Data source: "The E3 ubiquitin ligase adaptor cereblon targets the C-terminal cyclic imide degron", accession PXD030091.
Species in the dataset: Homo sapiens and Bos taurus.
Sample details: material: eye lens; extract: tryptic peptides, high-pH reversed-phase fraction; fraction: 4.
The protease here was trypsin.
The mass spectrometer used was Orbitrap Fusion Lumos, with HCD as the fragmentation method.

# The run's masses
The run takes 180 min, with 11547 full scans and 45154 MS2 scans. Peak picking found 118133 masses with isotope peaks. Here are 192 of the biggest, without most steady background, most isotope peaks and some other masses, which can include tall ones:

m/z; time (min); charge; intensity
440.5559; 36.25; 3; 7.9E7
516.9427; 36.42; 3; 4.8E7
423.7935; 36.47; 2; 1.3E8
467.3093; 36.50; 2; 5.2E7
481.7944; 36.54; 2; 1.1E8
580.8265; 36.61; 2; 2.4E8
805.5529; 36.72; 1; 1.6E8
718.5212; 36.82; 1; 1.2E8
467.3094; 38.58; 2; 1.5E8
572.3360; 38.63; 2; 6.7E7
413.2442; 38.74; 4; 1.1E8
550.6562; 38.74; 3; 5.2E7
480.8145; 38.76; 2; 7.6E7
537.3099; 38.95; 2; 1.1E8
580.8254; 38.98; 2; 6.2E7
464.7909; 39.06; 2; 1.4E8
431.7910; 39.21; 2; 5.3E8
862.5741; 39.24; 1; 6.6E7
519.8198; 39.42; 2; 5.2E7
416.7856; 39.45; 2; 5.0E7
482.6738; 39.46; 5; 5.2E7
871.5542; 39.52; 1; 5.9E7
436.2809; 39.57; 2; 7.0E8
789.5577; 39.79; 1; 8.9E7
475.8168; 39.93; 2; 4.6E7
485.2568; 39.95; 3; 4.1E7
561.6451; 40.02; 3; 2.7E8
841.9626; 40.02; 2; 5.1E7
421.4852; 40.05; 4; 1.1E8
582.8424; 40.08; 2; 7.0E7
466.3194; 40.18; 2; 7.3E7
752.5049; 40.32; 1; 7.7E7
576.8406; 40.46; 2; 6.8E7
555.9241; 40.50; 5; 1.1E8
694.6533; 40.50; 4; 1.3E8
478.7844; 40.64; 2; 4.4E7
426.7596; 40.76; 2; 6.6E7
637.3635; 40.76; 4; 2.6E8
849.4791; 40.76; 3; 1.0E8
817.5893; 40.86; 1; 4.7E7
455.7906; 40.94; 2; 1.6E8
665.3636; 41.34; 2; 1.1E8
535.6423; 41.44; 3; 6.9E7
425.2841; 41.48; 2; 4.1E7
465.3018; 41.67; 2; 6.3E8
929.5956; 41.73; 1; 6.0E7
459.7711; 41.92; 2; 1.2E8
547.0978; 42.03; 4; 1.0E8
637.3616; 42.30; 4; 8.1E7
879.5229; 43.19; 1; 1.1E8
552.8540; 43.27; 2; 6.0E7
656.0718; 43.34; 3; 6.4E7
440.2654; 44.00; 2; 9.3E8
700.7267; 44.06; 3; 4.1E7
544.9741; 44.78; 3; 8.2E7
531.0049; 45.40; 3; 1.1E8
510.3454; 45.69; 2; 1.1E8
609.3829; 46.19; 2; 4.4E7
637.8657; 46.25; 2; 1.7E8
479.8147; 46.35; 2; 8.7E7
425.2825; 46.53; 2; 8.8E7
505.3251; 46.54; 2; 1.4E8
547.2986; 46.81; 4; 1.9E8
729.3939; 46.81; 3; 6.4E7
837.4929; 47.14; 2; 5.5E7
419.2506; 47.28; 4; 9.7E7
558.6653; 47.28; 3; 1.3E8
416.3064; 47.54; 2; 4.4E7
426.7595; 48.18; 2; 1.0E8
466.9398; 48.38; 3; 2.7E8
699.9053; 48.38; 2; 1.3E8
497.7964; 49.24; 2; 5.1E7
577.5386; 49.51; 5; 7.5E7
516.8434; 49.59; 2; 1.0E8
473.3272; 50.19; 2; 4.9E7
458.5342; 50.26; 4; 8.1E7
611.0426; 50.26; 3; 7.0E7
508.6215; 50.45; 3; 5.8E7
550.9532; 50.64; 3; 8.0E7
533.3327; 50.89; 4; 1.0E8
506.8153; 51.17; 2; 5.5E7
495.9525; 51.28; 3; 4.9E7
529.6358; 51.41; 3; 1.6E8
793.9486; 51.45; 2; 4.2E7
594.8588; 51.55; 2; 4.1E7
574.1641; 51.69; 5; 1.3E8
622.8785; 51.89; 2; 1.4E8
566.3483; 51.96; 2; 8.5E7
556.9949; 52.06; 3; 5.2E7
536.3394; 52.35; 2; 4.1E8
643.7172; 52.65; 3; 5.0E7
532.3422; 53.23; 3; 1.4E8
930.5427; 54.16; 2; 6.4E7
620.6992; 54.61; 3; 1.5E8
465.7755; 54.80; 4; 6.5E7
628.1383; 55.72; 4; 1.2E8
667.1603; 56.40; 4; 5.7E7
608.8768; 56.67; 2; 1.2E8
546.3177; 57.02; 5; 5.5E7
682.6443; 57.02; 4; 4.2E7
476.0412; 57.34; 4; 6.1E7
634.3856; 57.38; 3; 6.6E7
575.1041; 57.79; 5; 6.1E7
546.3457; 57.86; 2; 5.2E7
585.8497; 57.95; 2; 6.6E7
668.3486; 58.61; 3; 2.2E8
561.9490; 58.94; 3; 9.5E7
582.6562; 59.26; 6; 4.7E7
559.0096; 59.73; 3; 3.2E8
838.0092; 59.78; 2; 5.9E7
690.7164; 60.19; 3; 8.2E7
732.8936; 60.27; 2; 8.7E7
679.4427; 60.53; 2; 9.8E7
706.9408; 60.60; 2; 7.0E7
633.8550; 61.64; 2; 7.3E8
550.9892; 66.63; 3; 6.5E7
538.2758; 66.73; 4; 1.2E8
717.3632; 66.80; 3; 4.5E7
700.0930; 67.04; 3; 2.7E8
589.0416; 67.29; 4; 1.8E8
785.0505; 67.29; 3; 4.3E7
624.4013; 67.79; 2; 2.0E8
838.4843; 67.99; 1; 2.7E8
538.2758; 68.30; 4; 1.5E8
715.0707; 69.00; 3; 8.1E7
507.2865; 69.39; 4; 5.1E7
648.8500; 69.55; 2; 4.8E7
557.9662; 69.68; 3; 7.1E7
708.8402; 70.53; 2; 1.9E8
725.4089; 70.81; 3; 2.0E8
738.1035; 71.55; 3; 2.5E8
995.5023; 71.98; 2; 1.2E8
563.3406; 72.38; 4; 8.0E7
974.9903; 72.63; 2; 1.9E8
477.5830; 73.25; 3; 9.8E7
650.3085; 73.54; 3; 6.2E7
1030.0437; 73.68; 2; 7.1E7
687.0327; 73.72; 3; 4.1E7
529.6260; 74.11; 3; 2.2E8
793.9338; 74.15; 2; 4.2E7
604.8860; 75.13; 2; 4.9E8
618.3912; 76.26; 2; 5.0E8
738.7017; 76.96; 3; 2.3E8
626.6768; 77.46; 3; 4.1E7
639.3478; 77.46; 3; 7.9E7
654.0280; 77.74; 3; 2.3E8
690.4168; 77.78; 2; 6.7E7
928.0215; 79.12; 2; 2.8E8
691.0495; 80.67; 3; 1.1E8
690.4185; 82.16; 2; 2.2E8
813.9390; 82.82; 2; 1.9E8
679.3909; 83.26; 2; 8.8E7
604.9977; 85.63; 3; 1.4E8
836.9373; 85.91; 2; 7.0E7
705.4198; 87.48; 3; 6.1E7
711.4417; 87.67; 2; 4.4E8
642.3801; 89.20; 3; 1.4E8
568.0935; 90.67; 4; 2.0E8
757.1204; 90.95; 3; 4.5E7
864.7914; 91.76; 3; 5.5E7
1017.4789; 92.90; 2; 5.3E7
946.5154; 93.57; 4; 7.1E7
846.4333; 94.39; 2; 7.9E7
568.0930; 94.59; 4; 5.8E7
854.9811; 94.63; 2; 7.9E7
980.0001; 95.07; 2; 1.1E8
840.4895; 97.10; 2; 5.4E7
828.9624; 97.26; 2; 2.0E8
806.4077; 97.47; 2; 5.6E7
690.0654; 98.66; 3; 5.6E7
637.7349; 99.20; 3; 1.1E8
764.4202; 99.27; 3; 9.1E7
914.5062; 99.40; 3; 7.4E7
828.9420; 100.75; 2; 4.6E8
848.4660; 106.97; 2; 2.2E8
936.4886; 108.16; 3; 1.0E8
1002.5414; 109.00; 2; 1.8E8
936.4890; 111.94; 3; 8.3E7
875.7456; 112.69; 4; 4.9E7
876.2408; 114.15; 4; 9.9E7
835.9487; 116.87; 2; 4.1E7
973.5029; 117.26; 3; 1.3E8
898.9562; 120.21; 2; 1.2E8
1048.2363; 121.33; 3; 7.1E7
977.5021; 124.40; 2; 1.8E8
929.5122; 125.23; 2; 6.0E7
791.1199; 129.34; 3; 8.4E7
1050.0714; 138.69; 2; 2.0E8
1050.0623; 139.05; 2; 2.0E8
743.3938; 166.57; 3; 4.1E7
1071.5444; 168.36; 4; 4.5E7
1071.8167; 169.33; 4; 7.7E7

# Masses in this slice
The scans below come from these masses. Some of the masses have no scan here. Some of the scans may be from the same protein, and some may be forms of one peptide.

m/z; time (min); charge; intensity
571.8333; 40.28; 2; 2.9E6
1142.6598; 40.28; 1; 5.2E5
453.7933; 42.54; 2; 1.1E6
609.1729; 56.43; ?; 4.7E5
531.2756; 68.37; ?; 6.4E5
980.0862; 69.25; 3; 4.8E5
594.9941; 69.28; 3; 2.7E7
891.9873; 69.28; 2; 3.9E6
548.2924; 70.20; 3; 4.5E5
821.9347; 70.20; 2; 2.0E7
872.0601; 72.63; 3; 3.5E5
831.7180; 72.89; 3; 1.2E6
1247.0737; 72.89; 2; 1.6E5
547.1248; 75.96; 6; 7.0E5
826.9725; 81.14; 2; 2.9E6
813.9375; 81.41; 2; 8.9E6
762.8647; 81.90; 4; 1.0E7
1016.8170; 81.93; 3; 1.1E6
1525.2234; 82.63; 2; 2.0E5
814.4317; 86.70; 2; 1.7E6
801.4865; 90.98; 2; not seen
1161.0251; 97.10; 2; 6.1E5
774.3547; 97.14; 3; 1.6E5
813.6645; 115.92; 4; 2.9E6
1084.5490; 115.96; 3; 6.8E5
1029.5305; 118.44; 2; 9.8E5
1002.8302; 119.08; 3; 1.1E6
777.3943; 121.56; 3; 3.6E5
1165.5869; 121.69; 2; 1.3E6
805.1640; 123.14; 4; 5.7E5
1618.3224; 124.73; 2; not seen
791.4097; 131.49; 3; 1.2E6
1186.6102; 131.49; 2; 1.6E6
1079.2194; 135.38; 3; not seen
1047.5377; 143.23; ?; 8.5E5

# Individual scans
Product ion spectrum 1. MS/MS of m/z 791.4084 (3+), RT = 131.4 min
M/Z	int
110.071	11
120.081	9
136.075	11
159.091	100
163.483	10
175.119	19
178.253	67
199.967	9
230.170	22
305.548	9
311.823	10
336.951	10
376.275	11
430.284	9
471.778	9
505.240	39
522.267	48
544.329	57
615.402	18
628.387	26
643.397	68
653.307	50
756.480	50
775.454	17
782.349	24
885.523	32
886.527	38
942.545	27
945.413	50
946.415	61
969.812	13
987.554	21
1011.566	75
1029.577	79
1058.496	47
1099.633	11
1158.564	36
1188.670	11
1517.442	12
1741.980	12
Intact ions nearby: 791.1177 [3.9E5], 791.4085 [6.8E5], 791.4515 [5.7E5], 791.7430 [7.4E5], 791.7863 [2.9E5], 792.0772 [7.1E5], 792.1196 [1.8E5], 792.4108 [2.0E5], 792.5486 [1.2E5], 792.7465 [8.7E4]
Matched peaks:
y1 +R 175.119
y4 +PSY 522.267
y5 +M 653.307
y6 +E 782.349
y7 +Y 945.413
y8 +L 1058.496
b2 +(tmt)-SL 430.284
b3 +N 544.329
b4 +V 643.397
b5 +L 756.480
b6 +E 885.523
b7 +G 942.545
b8 +S 1029.577
y4-NH3 505.240
b8-H2O 1011.566
a4 615.402
immonium Y 136.075
immonium W 159.091
tag ion 230.170
Candidates:
  (tmt)-SLNVLEGSWVLYEMPSYR	secure

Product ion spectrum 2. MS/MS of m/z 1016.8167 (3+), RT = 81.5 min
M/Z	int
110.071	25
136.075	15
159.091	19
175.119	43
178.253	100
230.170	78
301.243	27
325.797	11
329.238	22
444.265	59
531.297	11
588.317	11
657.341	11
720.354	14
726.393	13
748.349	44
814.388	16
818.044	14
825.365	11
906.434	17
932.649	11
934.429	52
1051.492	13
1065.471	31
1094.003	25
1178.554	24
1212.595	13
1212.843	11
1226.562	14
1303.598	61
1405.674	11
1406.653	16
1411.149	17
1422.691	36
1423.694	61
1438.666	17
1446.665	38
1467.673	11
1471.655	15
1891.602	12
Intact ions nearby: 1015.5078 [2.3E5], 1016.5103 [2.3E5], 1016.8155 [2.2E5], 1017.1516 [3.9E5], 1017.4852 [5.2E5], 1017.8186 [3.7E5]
Matched peaks:
y1 +R 175.119
y5 726.393
y11 1422.691
b1 +(tmt)-V 329.238
b2 +D 444.265
b3 +S 531.297
b4 +G 588.317
b5 +C(cam) 748.349
b6 +W 934.429
b7 +M 1065.471
b8 +L 1178.554
y11-NH3 1405.674
a1 301.243
a5 720.354
a6 906.434
immonium H 110.071
immonium Y 136.075
immonium W 159.091
tag ion 230.170
y11 13C 1423.694
Candidates:
  (tmt)-VDSGC(cam)WMLYERPNYQGHQYFLR	secure

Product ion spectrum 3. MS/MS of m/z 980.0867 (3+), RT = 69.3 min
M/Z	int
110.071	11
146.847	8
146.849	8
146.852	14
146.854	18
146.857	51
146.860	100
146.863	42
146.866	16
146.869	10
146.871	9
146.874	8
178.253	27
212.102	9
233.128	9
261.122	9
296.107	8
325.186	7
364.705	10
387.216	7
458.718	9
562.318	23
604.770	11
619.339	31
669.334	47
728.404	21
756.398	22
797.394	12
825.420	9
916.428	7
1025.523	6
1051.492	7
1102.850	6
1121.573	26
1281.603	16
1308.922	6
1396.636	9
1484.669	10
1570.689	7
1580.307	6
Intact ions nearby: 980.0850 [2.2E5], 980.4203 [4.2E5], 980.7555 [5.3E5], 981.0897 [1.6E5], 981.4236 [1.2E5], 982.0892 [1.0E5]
Matched peaks:
y5 669.334
y6 +Q 797.394
y9 +PNL 1121.573
y10 +C(cam) 1281.603
y11 +D 1396.636
y13 +SS 1570.689
b3 +(tmt)-GFQ 562.318
b4 +G 619.339
b5 +H 756.398
b6 +C(cam) 916.428
b6(2+) 458.718
b8(2+) +YE 604.770
a5 728.404
int PNL 325.186
immonium H 110.071
Candidates:
  (tmt)-GFQGHC(cam)YEC(cam)SSDC(cam)PNLQPYFSR	secure

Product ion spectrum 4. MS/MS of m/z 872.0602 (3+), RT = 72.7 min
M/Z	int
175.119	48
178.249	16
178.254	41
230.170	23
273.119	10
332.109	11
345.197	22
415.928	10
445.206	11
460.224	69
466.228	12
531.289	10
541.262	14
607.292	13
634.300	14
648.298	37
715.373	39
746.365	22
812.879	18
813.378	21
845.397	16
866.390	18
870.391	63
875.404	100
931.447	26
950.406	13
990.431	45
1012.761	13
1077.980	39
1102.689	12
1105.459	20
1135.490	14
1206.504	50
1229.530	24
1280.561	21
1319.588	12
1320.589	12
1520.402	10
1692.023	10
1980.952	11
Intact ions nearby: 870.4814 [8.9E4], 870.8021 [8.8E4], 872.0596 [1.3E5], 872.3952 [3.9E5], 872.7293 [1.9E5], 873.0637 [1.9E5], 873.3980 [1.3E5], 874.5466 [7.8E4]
Matched peaks:
y1 +R 175.119
y4 +LQD 531.289
y6 +PS 715.373
y7 +C(cam) 875.404
y8 +D 990.431
y9 +D 1105.459
y10 +T 1206.504
y11 +I 1319.588
y18(2+) 1077.980
y19(2+) +D 1135.490
b1 +(tmt)-D 345.197
b2 +D 460.224
b3 +F 607.292
b9(2+) 648.298
b12(2+) +ITD 812.879
b13(2+) +D 870.391
b14(2+) +C(cam) 950.406
y2-NH3 273.119
b4-NH3 746.365
b6-NH3 931.447
b6-NH3(2+) 466.228
prec-NH3(3+) 866.390
int TDD 332.109
int PSLQD 541.262
tag ion 230.170
b12(2+) 13C 813.378
y11 13C 1320.589
Candidates:
  (tmt)-DDFRGQMSEITDDC(cam)PSLQDR	secure

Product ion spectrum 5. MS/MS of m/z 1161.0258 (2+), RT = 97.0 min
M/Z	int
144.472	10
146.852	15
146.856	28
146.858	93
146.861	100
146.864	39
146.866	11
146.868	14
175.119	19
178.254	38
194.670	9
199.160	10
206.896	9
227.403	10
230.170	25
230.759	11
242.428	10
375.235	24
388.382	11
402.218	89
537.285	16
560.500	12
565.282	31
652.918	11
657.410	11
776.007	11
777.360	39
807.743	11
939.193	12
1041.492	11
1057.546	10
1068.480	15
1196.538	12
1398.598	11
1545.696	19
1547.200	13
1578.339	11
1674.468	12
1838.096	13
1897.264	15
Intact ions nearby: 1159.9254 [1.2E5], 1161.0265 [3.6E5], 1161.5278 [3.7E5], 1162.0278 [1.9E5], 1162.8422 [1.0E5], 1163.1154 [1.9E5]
Matched peaks:
y1 +R 175.119
y3 +SI 375.235
b2 +(tmt)-GD 402.218
b3 +Y 565.282
b5 +PD 777.360
b7 +YQ 1068.480
b8 +Q 1196.538
a3 537.285
tag ion 230.170
Candidates:
  (tmt)-GDYPDYQQWMGFNDSIR	probable

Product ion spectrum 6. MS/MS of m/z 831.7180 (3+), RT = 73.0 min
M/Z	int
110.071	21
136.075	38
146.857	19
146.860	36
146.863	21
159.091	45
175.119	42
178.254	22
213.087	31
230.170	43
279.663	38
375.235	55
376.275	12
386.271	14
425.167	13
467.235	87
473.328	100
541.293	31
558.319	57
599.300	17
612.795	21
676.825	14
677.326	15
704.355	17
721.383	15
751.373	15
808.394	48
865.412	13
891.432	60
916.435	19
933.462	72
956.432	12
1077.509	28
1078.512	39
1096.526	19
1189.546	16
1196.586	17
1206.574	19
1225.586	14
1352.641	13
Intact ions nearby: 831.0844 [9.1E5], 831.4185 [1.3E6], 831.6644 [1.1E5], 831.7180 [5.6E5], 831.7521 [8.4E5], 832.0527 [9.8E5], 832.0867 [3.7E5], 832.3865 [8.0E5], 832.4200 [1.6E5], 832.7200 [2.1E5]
Matched peaks:
y1 +R 175.119
y3 +SI 375.235
y6 +FND 751.373
y7 +G 808.394
b1 +(tmt)-R 386.271
b3 +GD 558.319
b3(2+) 279.663
b4 +Y 721.383
b6 +PD 933.462
b6(2+) 467.235
b7 +Y 1096.526
b8(2+) +Q 612.795
b9 +Q 1352.641
b9(2+) 676.825
y8-CH4SO 891.432
y9-CH4SO 1077.509
b3-NH3 541.293
b4-NH3 704.355
b6-NH3 916.435
b7-H2O 1078.512
b8-H2O 1206.574
int PD 213.087
immonium Y 136.075
immonium W 159.091
tag ion 230.170
b9(2+) 13C 677.326
Candidates:
  (tmt)-RGDYPDYQQWM(ox)GFNDSIR	secure

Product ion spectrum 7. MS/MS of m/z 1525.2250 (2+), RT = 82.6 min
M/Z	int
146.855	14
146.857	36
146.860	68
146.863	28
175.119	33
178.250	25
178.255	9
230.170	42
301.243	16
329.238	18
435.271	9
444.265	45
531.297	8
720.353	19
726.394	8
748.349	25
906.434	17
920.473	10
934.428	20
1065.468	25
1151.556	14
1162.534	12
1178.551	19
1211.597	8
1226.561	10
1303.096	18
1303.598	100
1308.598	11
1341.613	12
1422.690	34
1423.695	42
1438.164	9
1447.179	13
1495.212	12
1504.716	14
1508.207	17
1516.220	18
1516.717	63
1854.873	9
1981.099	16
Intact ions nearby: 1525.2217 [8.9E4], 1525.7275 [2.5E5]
Matched peaks:
y1 +R 175.119
y3 +FL 435.271
y5 +QY 726.394
y7 +GH 920.473
y9 +YQ 1211.597
y11 +PN 1422.690
y20(2+) 1303.096
b1 +(tmt)-V 329.238
b2 +D 444.265
b3 +S 531.297
b5 +GC(cam) 748.349
b6 +W 934.428
b7 +M 1065.468
b8 +L 1178.551
b9 +Y 1341.613
y10-NH3 1308.598
a1 301.243
a5 720.353
a6 906.434
prec-NH3(2+) 1516.220
tag ion 230.170
y20(2+) 13C 1303.598
y11 13C 1423.695
prec-NH3(2+) 13C 1516.717
Candidates:
  (tmt)-VDSGC(cam)WMLYERPNYQGHQYFLR with an M+1 precursor	favoured
  (tmt)-VDSGC(cam)WMLYERPN(deam)YQGHQYFLR	outside chance
A deamidated peptide is hard to tell from a heavier isotope of the unmodified one.

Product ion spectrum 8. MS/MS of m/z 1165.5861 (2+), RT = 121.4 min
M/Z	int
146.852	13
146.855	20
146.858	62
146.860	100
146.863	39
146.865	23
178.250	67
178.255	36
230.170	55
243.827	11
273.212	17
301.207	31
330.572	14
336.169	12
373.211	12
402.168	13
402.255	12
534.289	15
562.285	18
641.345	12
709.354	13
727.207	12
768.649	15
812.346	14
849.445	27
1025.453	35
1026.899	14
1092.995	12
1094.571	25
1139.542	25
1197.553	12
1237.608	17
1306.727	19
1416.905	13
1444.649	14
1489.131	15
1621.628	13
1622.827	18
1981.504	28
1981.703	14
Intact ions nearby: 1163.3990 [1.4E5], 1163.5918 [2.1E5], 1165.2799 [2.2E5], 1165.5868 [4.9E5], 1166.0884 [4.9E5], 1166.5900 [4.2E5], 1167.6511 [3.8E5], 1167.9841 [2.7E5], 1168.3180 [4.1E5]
Matched peaks:
y7 849.445
b1 +(tmt)-A 301.207
b2 +T 402.255
b3 +C(cam) 562.285
b4 +F 709.354
b7 +NSD 1025.453
b9 +IV 1237.608
a1 273.212
a3 534.289
tag ion 230.170
Candidates:
  (tmt)-ATC(cam)FNSDIVLMPELSTFR	probable

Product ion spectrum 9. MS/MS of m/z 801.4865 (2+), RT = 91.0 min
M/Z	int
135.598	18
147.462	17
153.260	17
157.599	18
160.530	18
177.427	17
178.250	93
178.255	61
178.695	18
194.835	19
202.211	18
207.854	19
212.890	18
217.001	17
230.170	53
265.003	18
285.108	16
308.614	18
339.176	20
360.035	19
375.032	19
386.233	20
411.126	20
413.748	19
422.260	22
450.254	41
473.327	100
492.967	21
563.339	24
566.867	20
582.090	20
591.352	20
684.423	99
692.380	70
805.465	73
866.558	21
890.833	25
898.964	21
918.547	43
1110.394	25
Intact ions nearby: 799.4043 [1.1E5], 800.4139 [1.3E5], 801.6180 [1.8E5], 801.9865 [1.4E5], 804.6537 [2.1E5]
Matched peaks:
y2 +PK(tmt) 473.327
y4 +PN 684.423
b2 +(tmt)-GY 450.254
b3 +L 563.339
b4 +E 692.380
b5 +L 805.465
b6 +I 918.547
a2 422.260
tag ion 230.170
Candidates:
  (tmt)-GYLELIPNPK(tmt)	secure

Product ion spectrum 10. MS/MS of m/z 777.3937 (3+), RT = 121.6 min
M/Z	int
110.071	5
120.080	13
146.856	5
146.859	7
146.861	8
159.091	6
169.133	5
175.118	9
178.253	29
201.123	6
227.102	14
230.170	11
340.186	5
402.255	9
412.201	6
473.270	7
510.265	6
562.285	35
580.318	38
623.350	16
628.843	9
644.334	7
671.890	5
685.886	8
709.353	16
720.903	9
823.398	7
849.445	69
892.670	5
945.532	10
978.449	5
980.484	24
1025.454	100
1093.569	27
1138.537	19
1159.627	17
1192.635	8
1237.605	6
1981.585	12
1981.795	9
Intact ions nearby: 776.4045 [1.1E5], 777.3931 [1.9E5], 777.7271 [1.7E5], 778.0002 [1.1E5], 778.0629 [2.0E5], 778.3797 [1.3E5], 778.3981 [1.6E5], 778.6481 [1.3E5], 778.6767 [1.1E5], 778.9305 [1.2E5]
Same neutral mass as scan 8, in a different charge state and at about the same time. Recurring here: that scan's b2, b3, b4, b7, b9 and y7.
Matched peaks:
y1 +R 175.118
y4 +STF 510.265
y5 +L 623.350
y7 +PE 849.445
y8 +M 980.484
y9 +L 1093.569
y10 +V 1192.635
b2 +(tmt)-AT 402.255
b3 +C(cam) 562.285
b4 +F 709.353
b5 +N 823.398
b7 +SD 1025.454
b8 +I 1138.537
b9 +V 1237.605
int LS 201.123
int PE 227.102
int PEL 340.186
immonium F 120.080
tag ion 230.170
Candidates:
  (tmt)-ATC(cam)FNSDIVLMPELSTFR	secure

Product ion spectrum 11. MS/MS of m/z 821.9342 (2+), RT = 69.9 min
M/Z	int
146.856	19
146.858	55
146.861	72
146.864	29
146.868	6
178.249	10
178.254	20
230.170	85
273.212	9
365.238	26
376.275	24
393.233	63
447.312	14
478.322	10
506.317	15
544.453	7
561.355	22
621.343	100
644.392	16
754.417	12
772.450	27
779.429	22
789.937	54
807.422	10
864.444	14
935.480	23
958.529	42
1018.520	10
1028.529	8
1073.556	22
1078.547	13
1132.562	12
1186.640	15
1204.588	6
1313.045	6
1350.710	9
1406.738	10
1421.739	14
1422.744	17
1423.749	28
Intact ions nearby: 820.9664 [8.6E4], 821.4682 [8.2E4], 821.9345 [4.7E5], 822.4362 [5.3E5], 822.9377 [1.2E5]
Matched peaks:
y1 +K(tmt) 376.275
y2 +A 447.312
y3 +N 561.355
y5 +AM(ox) 779.429
b1 +(tmt)-Y 393.233
b2 +L 506.317
b3 +D 621.343
b4 +W 807.422
b5 +G 864.444
b6 +A 935.480
y4-CH4SO 644.392
y6-CH4SO 772.450
y7-CH4SO 958.529
y8-CH4SO 1073.556
y9-CH4SO 1186.640
b7-CH4SO 1018.520
b8-CH4SO 1132.562
a1 365.238
a2 478.322
prec-CH4SO(2+) 789.937
tag ion 230.170
Candidates:
  (tmt)-YLDWGAM(ox)NAK(tmt)	secure

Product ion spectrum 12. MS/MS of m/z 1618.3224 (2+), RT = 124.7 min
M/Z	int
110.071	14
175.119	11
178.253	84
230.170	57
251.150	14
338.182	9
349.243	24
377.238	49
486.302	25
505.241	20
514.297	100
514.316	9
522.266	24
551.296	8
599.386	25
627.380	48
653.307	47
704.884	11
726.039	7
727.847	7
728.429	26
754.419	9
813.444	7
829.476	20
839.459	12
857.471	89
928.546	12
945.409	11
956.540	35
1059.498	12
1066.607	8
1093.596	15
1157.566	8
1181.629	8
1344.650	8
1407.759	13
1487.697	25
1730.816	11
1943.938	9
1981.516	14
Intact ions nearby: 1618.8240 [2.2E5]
Against scan 1, this peptide measures about 863.43 Da heavier. The peaks in common include scan 1's y1, y4, y5 and y7. Shifted by that mass: that scan's b3 to 1407.759 (b10 here).
Matched peaks:
y1 +R 175.119
y2 +Y 338.182
y4 +PS 522.266
y5 +M 653.307
y7 +YE 945.409
y9 +VL 1157.566
y12 +GSW 1487.697
b1 +(tmt)-F 377.238
b2 +H 514.297
b3 +L 627.380
b4 +T 728.429
b5 +E 857.471
b6 +V 956.540
b7 +H 1093.596
b10 +SLN 1407.759
y4-NH3 505.241
b5-H2O 839.459
a1 349.243
a2 486.302
a3 599.386
a5 829.476
a6 928.546
int HL 251.150
immonium H 110.071
tag ion 230.170
Candidates:
  (tmt)-FHLTEVHSLNVLEGSWVLYEMPSYR	secure

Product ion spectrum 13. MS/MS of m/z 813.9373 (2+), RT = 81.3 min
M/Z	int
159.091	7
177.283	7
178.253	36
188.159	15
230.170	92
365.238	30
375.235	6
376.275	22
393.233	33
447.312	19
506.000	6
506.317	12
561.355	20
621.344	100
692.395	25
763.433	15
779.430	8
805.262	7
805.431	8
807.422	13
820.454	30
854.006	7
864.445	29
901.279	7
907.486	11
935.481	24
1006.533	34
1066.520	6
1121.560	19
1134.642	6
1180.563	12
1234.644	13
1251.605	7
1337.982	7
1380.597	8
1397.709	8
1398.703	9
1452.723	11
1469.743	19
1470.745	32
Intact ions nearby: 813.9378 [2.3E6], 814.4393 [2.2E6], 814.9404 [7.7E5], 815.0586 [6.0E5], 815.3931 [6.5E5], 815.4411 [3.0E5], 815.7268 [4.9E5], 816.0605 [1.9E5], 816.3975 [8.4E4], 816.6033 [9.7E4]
Compared with scan 11, this peptide measures about 15.99 Da lighter. The peaks in common include that scan's b2, b3, b4, b5, b6, y1, y2 and y3. Moved by the same mass: that scan's y5 to 763.433.
Matched peaks:
y1 +K(tmt) 376.275
y2 +A 447.312
y3 +N 561.355
y4 +M 692.395
y5 +A 763.433
y6 +G 820.454
y7 +W 1006.533
y8 +D 1121.560
y9 +L 1234.644
b1 +(tmt)-Y 393.233
b2 +L 506.317
b3 +D 621.344
b4 +W 807.422
b5 +G 864.445
b6 +A 935.481
b7 +M 1066.520
b8 +N 1180.563
b9 +A 1251.605
a1 365.238
a4 779.430
a6 907.486
prec-NH3(2+) 805.431
immonium W 159.091
tag ion 230.170
Candidates:
  (tmt)-YLDWGAMNAK(tmt)	secure

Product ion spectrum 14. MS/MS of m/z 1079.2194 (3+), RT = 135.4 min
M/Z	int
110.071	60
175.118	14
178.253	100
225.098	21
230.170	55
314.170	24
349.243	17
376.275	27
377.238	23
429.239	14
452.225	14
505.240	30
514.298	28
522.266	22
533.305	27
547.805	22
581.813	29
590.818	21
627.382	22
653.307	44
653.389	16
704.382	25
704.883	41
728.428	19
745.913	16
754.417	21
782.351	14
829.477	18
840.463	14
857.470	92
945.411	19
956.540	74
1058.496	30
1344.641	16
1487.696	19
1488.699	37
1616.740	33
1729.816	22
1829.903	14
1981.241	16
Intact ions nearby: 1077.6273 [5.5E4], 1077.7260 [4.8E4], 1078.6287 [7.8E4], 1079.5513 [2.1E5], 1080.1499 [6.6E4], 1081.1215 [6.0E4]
The same neutral mass as scan 12, in a different charge state, but 11 min later. The peaks in common include scan 12's b4, b5, b6, y1, y4, y5, y7 and y12.
Matched peaks:
y1 +R 175.118
y4 +PSY 522.266
y5 +M 653.307
y6 +E 782.351
y7 +Y 945.411
y8 +L 1058.496
y12 1487.696
y13 +E 1616.740
y14 +L 1729.816
b1 +(tmt)-F 377.238
b2 +H 514.298
b3 +L 627.382
b4 +T 728.428
b5 +E 857.470
b5(2+) 429.239
b6 +V 956.540
b8(2+) +HS 590.818
b10(2+) +LN 704.382
y4-NH3 505.240
b8-H2O(2+) 581.813
a1 349.243
a5 829.477
int HS 225.098
int HSLN 452.225
immonium H 110.071
tag ion 230.170
b10(2+) 13C 704.883
Candidates:
  (tmt)-FHLTEVHSLNVLEGSWVLYEMPSYR	secure

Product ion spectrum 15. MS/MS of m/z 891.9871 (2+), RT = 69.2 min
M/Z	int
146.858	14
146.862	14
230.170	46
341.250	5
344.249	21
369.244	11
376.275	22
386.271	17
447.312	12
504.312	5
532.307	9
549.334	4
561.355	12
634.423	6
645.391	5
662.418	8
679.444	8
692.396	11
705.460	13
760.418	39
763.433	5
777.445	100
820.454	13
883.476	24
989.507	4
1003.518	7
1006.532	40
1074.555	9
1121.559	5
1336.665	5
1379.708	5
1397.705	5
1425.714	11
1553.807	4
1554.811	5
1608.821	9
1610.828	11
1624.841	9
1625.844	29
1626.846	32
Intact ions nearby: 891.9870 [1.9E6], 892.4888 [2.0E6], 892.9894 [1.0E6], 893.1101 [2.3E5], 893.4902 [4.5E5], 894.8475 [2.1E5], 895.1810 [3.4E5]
Relative to scan 13, the neutral mass is about 156.10 Da heavier. The peaks in common include scan 13's y1, y2, y3, y4, y5, y6, y7 and y8. Shifted by that mass: scan 13's b1 to 549.334 (b2 here), b2 to 662.418 (b3 here), b3 to 777.445 (b4 here), b8 to 1336.665 (b9 here).
Matched peaks:
y1 +K(tmt) 376.275
y2 +A 447.312
y3 +N 561.355
y4 +M 692.396
y5 +A 763.433
y6 +G 820.454
y7 +W 1006.532
y8 +D 1121.559
y10 +YL 1397.705
b1 +(tmt)-R 386.271
b2 +Y 549.334
b3 +L 662.418
b4 +D 777.445
b9 1336.665
y7-NH3 989.507
y10-H2O 1379.708
b2-NH3 532.307
b3-NH3 645.391
b4-NH3 760.418
b6-NH3 1003.518
b7-NH3 1074.555
a3 634.423
prec-NH3(2+) 883.476
tag ion 230.170
Candidates:
  (tmt)-RYLDWGAMNAK(tmt)	secure

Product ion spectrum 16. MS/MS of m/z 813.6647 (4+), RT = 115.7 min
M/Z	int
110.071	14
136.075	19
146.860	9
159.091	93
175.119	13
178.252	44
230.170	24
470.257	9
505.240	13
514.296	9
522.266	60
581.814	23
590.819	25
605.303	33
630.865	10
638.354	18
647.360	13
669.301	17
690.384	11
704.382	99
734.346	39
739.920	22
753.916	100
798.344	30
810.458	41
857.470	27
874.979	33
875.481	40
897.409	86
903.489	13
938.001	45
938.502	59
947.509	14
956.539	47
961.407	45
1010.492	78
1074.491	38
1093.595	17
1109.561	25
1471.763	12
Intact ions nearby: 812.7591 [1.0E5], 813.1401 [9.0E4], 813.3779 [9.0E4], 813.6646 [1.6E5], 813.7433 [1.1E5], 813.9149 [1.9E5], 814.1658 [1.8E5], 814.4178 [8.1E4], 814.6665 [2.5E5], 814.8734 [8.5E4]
Against scan 14, the neutral mass is about 15.99 Da heavier. Recurring here: that scan's b2, b5, b6, b8(2+), b10(2+), y1 and y4. Shifted by that mass: that scan's y5 to 669.301, y6 to 798.344, y7 to 961.407, y8 to 1074.491.
Matched peaks:
y1 +R 175.119
y4 +PSY 522.266
y5 +M(ox) 669.301
y6 +E 798.344
y7 +Y 961.407
y8 +L 1074.491
b2 +(tmt)-FH 514.296
b5 +LTE 857.470
b6 +V 956.539
b7 +H 1093.595
b8(2+) +S 590.819
b9(2+) +L 647.360
b10(2+) +N 704.382
b11(2+) +V 753.916
b12(2+) +L 810.458
b13(2+) +E 874.979
b14(2+) +G 903.489
y4-NH3 505.240
y5-CH4SO 605.303
y6-CH4SO 734.346
y7-CH4SO 897.409
y8-CH4SO 1010.492
y9-CH4SO 1109.561
b8-H2O(2+) 581.814
b9-H2O(2+) 638.354
b15-H2O(2+) 938.001
immonium H 110.071
immonium Y 136.075
immonium W 159.091
tag ion 230.170
b13(2+) 13C 875.481
b15-H2O(2+) 13C 938.502
Candidates:
  (tmt)-FHLTEVHSLNVLEGSWVLYEM(ox)PSYR	secure

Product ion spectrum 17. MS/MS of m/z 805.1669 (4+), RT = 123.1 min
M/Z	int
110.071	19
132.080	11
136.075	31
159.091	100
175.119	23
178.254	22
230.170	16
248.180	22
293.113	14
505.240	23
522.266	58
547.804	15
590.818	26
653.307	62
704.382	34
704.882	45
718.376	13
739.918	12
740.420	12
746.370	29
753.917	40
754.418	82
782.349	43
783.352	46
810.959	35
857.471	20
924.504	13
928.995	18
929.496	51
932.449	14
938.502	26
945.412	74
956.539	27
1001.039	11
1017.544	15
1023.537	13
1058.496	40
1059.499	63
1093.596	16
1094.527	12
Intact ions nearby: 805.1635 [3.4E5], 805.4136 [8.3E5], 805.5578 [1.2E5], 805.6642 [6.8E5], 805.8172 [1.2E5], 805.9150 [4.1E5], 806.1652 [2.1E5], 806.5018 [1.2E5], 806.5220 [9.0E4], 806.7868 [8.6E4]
Relative to scan 12, this peptide measures about 17.99 Da lighter. The peaks in common include scan 12's b5, b6, b7, y1, y4, y5 and y7.
Matched peaks:
y1 +R 175.119
y4 +PSY 522.266
y5 +M 653.307
y6 +E 782.349
y7 +Y 945.412
y8 +L 1058.496
b5 857.471
b6 +V 956.539
b7 +H 1093.596
b8(2+) +S 590.818
b10(2+) +LN 704.382
b11(2+) +V 753.917
y4-NH3 505.240
b15-H2O(2+) 928.995
b15-NH3(2+) 929.496
int YE 293.113
immonium H 110.071
immonium Y 136.075
immonium W 159.091
tag ion 230.170
b10(2+) 13C 704.882
Candidates:
  (tmt)-FHLTEVHSLNVLE(-h2o)GSWVLYEMPSYR	uncertain
  (tmt)-FHLTEVHSLNVLEGS(-h2o)WVLYEMPSYR	outside chance
Same sequence; the site is what is uncertain.

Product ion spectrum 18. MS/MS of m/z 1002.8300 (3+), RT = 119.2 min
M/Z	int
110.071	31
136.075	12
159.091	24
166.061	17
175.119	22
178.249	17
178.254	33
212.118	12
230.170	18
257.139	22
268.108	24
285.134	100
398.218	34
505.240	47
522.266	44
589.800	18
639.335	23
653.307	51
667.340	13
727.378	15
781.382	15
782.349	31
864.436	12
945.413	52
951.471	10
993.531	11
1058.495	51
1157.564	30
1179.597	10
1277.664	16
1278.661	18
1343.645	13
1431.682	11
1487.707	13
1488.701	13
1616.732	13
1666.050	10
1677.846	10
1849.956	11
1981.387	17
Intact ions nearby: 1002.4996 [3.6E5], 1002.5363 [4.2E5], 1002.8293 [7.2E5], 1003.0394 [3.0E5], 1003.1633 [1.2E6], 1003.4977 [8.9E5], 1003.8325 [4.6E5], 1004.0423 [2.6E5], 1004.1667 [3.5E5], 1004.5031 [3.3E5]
Against scan 12, this peptide measures about 229.16 Da lighter. The peaks in common include scan 12's y1, y4, y5, y7, y9 and y12. Moved by the same mass: that scan's b2 to 285.134, b3 to 398.218, b6 to 727.378, b7 to 864.436.
Matched peaks:
y1 +R 175.119
y4 +PSY 522.266
y5 +M 653.307
y6 +E 782.349
y7 +Y 945.413
y8 +L 1058.495
y9 +V 1157.564
y10 +W 1343.645
y12 +GS 1487.707
y13 +E 1616.732
b2 +FH 285.134
b3 +L 398.218
b6 +TEV 727.378
b7 +H 864.436
b8 +S 951.471
b10(2+) +LN 589.800
b11 +V 1277.664
b11(2+) 639.335
y4-NH3 505.240
a2 257.139
immonium H 110.071
immonium Y 136.075
immonium W 159.091
b11 13C 1278.661
y12 13C 1488.701
Candidates:
  FHLTEVHSLNVLEGSWVLYEMPSYR	secure

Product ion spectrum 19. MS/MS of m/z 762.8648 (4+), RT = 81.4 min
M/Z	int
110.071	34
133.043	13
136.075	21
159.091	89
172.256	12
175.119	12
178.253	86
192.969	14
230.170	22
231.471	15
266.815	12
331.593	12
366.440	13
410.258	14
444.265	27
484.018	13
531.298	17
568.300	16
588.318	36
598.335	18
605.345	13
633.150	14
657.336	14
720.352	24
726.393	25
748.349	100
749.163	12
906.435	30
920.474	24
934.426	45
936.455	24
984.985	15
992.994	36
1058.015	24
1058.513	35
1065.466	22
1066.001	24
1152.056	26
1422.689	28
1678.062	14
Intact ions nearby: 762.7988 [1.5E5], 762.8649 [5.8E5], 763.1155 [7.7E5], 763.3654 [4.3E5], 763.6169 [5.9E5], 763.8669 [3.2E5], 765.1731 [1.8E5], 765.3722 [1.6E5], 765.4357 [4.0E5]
The same neutral mass as scan 2, at another charge and at about the same time. The peaks in common include scan 2's b3, b4, b5, b6, b7, y1, y5 and y11.
Matched peaks:
y1 +R 175.119
y4 +YFL 598.335
y5 +Q 726.393
y7 +GH 920.474
y11 1422.689
y16(2+) 1058.015
b2 +(tmt)-VD 444.265
b3 +S 531.298
b4 +G 588.318
b5 +C(cam) 748.349
b6 +W 934.426
b7 +M 1065.466
a5 720.352
a6 906.435
immonium H 110.071
immonium C(cam) 133.043
immonium Y 136.075
immonium W 159.091
tag ion 230.170
y16(2+) 13C 1058.513
Candidates:
  (tmt)-VDSGC(cam)WMLYERPNYQGHQYFLR	secure

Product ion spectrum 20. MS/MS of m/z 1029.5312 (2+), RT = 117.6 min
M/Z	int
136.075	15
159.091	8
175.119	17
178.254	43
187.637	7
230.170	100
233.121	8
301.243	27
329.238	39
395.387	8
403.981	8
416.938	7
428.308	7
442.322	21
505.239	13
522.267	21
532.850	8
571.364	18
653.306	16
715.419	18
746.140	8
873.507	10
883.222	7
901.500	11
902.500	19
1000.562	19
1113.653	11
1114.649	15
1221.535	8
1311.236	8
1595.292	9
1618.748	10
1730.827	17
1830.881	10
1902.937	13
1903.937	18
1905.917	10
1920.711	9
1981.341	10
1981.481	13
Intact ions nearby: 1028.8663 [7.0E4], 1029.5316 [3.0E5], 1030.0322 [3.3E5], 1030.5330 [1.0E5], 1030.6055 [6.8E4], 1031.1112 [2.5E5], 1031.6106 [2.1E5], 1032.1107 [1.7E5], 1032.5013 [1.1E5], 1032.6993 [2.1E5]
Matched peaks:
y1 +R 175.119
y4 +PSY 522.267
y5 +M 653.306
b1 +(tmt)-V 329.238
b2 +L 442.322
b3 +E 571.364
b5 +GS 715.419
b6 +W 901.500
b7 +V 1000.562
b8 +I 1113.653
y4-NH3 505.239
a1 301.243
a6 873.507
immonium Y 136.075
immonium W 159.091
tag ion 230.170
Candidates:
  (tmt)-VLEGSWVIYEMPSYR	uncertain
  (tmt)-VLEGSWVLYEMPSYR	uncertain
Leucine and isoleucine cannot be told apart here.

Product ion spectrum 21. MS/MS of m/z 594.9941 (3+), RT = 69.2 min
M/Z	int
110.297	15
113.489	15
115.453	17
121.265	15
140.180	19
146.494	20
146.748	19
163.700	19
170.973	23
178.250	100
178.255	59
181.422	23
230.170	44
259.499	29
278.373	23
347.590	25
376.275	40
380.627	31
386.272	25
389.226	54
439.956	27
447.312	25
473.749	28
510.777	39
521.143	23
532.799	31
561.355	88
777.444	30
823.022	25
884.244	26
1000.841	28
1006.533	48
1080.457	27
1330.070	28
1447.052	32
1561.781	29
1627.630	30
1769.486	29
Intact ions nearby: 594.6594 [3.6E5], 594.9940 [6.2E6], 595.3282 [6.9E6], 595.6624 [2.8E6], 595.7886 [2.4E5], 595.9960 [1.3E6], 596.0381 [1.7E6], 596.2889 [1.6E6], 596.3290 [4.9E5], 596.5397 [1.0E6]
The same neutral mass as scan 15, at another charge and at about the same time. Shared peaks include that scan's b1, b4, y1, y2, y3 and y7.
Matched peaks:
y1 +K(tmt) 376.275
y2 +A 447.312
y3 +N 561.355
y7 1006.533
b1 +(tmt)-R 386.272
b4 +YLD 777.444
b4(2+) 389.226
b6(2+) +WG 510.777
b5-NH3(2+) 473.749
tag ion 230.170
Candidates:
  (tmt)-RYLDWGAMNAK(tmt)	secure

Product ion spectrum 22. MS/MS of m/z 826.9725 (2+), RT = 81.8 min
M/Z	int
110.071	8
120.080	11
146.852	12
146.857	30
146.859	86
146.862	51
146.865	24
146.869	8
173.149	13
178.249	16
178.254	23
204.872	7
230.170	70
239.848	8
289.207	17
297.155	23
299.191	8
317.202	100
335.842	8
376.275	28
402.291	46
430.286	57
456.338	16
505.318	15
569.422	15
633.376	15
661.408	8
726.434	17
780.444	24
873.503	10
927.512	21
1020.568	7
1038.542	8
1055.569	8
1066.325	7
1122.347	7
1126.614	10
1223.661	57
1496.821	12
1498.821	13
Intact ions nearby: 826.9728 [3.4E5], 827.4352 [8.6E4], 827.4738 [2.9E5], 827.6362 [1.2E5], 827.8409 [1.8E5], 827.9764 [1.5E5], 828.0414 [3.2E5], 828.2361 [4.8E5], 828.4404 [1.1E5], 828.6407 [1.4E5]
Matched peaks:
y1 +K(tmt) 376.275
y2 +E 505.318
y3 +Q 633.376
y4 +F 780.444
y5 +F 927.512
y6 +Q 1055.569
y7 +A 1126.614
y8 +P 1223.661
b1 +(tmt)-S 317.202
b2 +I 430.286
b5 +PAQ 726.434
b6 +F 873.503
b7 +F 1020.568
y6-NH3 1038.542
a1 289.207
a2 402.291
int PAQ 297.155
immonium F 120.080
tag ion 230.170
Candidates:
  (tmt)-SIPAQFFQEK(tmt)	secure

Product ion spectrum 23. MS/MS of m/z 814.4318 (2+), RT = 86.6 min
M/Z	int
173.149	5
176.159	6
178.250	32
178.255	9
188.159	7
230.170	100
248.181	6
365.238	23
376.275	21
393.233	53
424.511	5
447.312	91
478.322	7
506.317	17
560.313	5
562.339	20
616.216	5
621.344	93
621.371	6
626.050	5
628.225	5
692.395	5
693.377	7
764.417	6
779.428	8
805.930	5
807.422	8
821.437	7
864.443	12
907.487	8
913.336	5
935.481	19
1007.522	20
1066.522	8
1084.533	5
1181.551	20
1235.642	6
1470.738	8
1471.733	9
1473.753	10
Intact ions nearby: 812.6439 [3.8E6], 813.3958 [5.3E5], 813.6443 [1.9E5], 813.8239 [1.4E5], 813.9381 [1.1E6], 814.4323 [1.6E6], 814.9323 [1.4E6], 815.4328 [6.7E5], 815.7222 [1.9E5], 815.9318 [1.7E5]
Compared with scan 13, this peptide measures about 0.99 Da heavier. Shared peaks include that scan's b2, b3, b4, b5, b6, b7, y1 and y2. Moved by the same mass: that scan's b8 to 1181.551, y3 to 562.339, y4 to 693.377, y5 to 764.417, y6 to 821.437.
Matched peaks:
y1 +K(tmt) 376.275
y2 +A 447.312
y3 +N(deam) 562.339
y4 +M 693.377
y5 +A 764.417
y6 +G 821.437
y7 +W 1007.522
b1 +(tmt)-Y 393.233
b2 +L 506.317
b3 +D 621.344
b4 +W 807.422
b5 +G 864.443
b6 +A 935.481
b7 +M 1066.522
b8 +N(deam) 1181.551
a1 365.238
a2 478.322
a4 779.428
a6 907.487
tag ion 230.170
Candidates:
  (tmt)-YLDWGAMN(deam)AK(tmt)	secure

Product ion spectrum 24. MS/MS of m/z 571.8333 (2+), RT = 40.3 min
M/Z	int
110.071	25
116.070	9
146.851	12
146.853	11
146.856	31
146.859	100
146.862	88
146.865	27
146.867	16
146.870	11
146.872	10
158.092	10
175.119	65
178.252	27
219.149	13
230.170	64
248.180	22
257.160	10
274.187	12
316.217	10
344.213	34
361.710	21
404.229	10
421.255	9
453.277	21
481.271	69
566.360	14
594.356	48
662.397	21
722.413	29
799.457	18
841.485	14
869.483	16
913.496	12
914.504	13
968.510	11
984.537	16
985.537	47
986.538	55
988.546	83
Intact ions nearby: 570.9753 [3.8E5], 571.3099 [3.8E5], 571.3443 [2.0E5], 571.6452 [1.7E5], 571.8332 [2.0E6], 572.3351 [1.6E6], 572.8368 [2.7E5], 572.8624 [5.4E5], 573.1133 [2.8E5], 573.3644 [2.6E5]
Matched peaks:
y1 +R 175.119
y2 +V 274.187
y3 +F 421.255
y5 +LQ 662.397
y6 +H 799.457
b1 +(tmt)-N 344.213
b2 +H 481.271
b3 +L 594.356
b4 +Q 722.413
b4(2+) 361.710
b5 +F 869.483
y1-NH3 158.092
y2-NH3 257.160
y3-NH3 404.229
a1 316.217
a2 453.277
a3 566.360
a5 841.485
immonium H 110.071
tag ion 230.170
Candidates:
  (tmt)-NHLQFVR	secure

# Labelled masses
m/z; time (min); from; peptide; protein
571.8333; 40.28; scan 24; (tmt)-NHLQFVR; LGSN
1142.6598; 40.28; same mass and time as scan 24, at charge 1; (tmt)-NHLQFVR; LGSN
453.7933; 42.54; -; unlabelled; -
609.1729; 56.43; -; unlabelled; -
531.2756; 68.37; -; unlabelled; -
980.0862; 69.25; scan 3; (tmt)-GFQGHC(cam)YEC(cam)SSDC(cam)PNLQPYFSR; CRYGB
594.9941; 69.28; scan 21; (tmt)-RYLDWGAMNAK(tmt); CRYGB (or a close relative)
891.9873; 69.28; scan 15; (tmt)-RYLDWGAMNAK(tmt); CRYGB (or a close relative)
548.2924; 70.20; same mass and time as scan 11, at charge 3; (tmt)-YLDWGAM(ox)NAK(tmt); CRYGB (or a close relative)
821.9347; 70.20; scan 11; (tmt)-YLDWGAM(ox)NAK(tmt); CRYGB (or a close relative)
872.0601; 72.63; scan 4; (tmt)-DDFRGQMSEITDDC(cam)PSLQDR; CRYGB (or a close relative)
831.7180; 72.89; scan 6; (tmt)-RGDYPDYQQWM(ox)GFNDSIR; CRYGB (or a close relative)
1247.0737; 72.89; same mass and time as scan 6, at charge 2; (tmt)-RGDYPDYQQWM(ox)GFNDSIR; CRYGB (or a close relative)
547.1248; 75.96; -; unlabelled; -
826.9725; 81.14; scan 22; (tmt)-SIPAQFFQEK(tmt); LGSN
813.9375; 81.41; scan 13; (tmt)-YLDWGAMNAK(tmt); CRYGB (or a close relative)
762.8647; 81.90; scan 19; (tmt)-VDSGC(cam)WMLYERPNYQGHQYFLR; CRYGB (or a close relative)
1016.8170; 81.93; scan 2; (tmt)-VDSGC(cam)WMLYERPNYQGHQYFLR; CRYGB (or a close relative)
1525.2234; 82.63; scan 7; (tmt)-VDSGC(cam)WMLYERPNYQGHQYFLR with an M+1 precursor (uncertain); CRYGB (or a close relative)
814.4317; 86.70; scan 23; (tmt)-YLDWGAMN(deam)AK(tmt); CRYGB (or a close relative)
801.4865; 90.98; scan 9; (tmt)-GYLELIPNPK(tmt); LGSN
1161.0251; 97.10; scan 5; (tmt)-GDYPDYQQWMGFNDSIR; CRYGB (or a close relative)
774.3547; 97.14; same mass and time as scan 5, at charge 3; (tmt)-GDYPDYQQWMGFNDSIR; CRYGB (or a close relative)
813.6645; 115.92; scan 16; (tmt)-FHLTEVHSLNVLEGSWVLYEM(ox)PSYR; CRYGB
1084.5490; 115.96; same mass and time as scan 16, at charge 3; (tmt)-FHLTEVHSLNVLEGSWVLYEM(ox)PSYR; CRYGB
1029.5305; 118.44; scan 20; (tmt)-VLEGSWVIYEMPSYR (I or L uncertain); CRYGB (or a close relative)
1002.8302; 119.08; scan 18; FHLTEVHSLNVLEGSWVLYEMPSYR; CRYGB
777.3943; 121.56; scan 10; (tmt)-ATC(cam)FNSDIVLMPELSTFR; LGSN
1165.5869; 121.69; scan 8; (tmt)-ATC(cam)FNSDIVLMPELSTFR; LGSN
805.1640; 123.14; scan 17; (tmt)-FHLTEVHSLNVLE(-h2o)GSWVLYEMPSYR (site uncertain); CRYGB
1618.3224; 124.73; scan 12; (tmt)-FHLTEVHSLNVLEGSWVLYEMPSYR; CRYGB
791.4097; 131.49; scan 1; (tmt)-SLNVLEGSWVLYEMPSYR; CRYGB
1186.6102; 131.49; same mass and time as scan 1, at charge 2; (tmt)-SLNVLEGSWVLYEMPSYR; CRYGB
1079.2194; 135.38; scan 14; (tmt)-FHLTEVHSLNVLEGSWVLYEMPSYR; CRYGB
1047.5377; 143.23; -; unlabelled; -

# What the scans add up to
- Scans 1, 2, 3, 4, 5, 6, 7, 11, 12, 13, 14, 15, 16, 17, 18, 19, 20, 21 and 23: 10 peptides of Gamma-crystallin B (CRYGB, P02526). These scans cover residues 11-32, 38-77, 97-141 and 154-164 of its 175 residues. 7 of the peptides could also come from a close relative.
- Scans 8, 9, 10, 22 and 24: 4 peptides of Lengsin (LGSN, F1MZE0). These scans cover residues 148-154, 168-177, 187-196 and 205-222 of its 574 residues.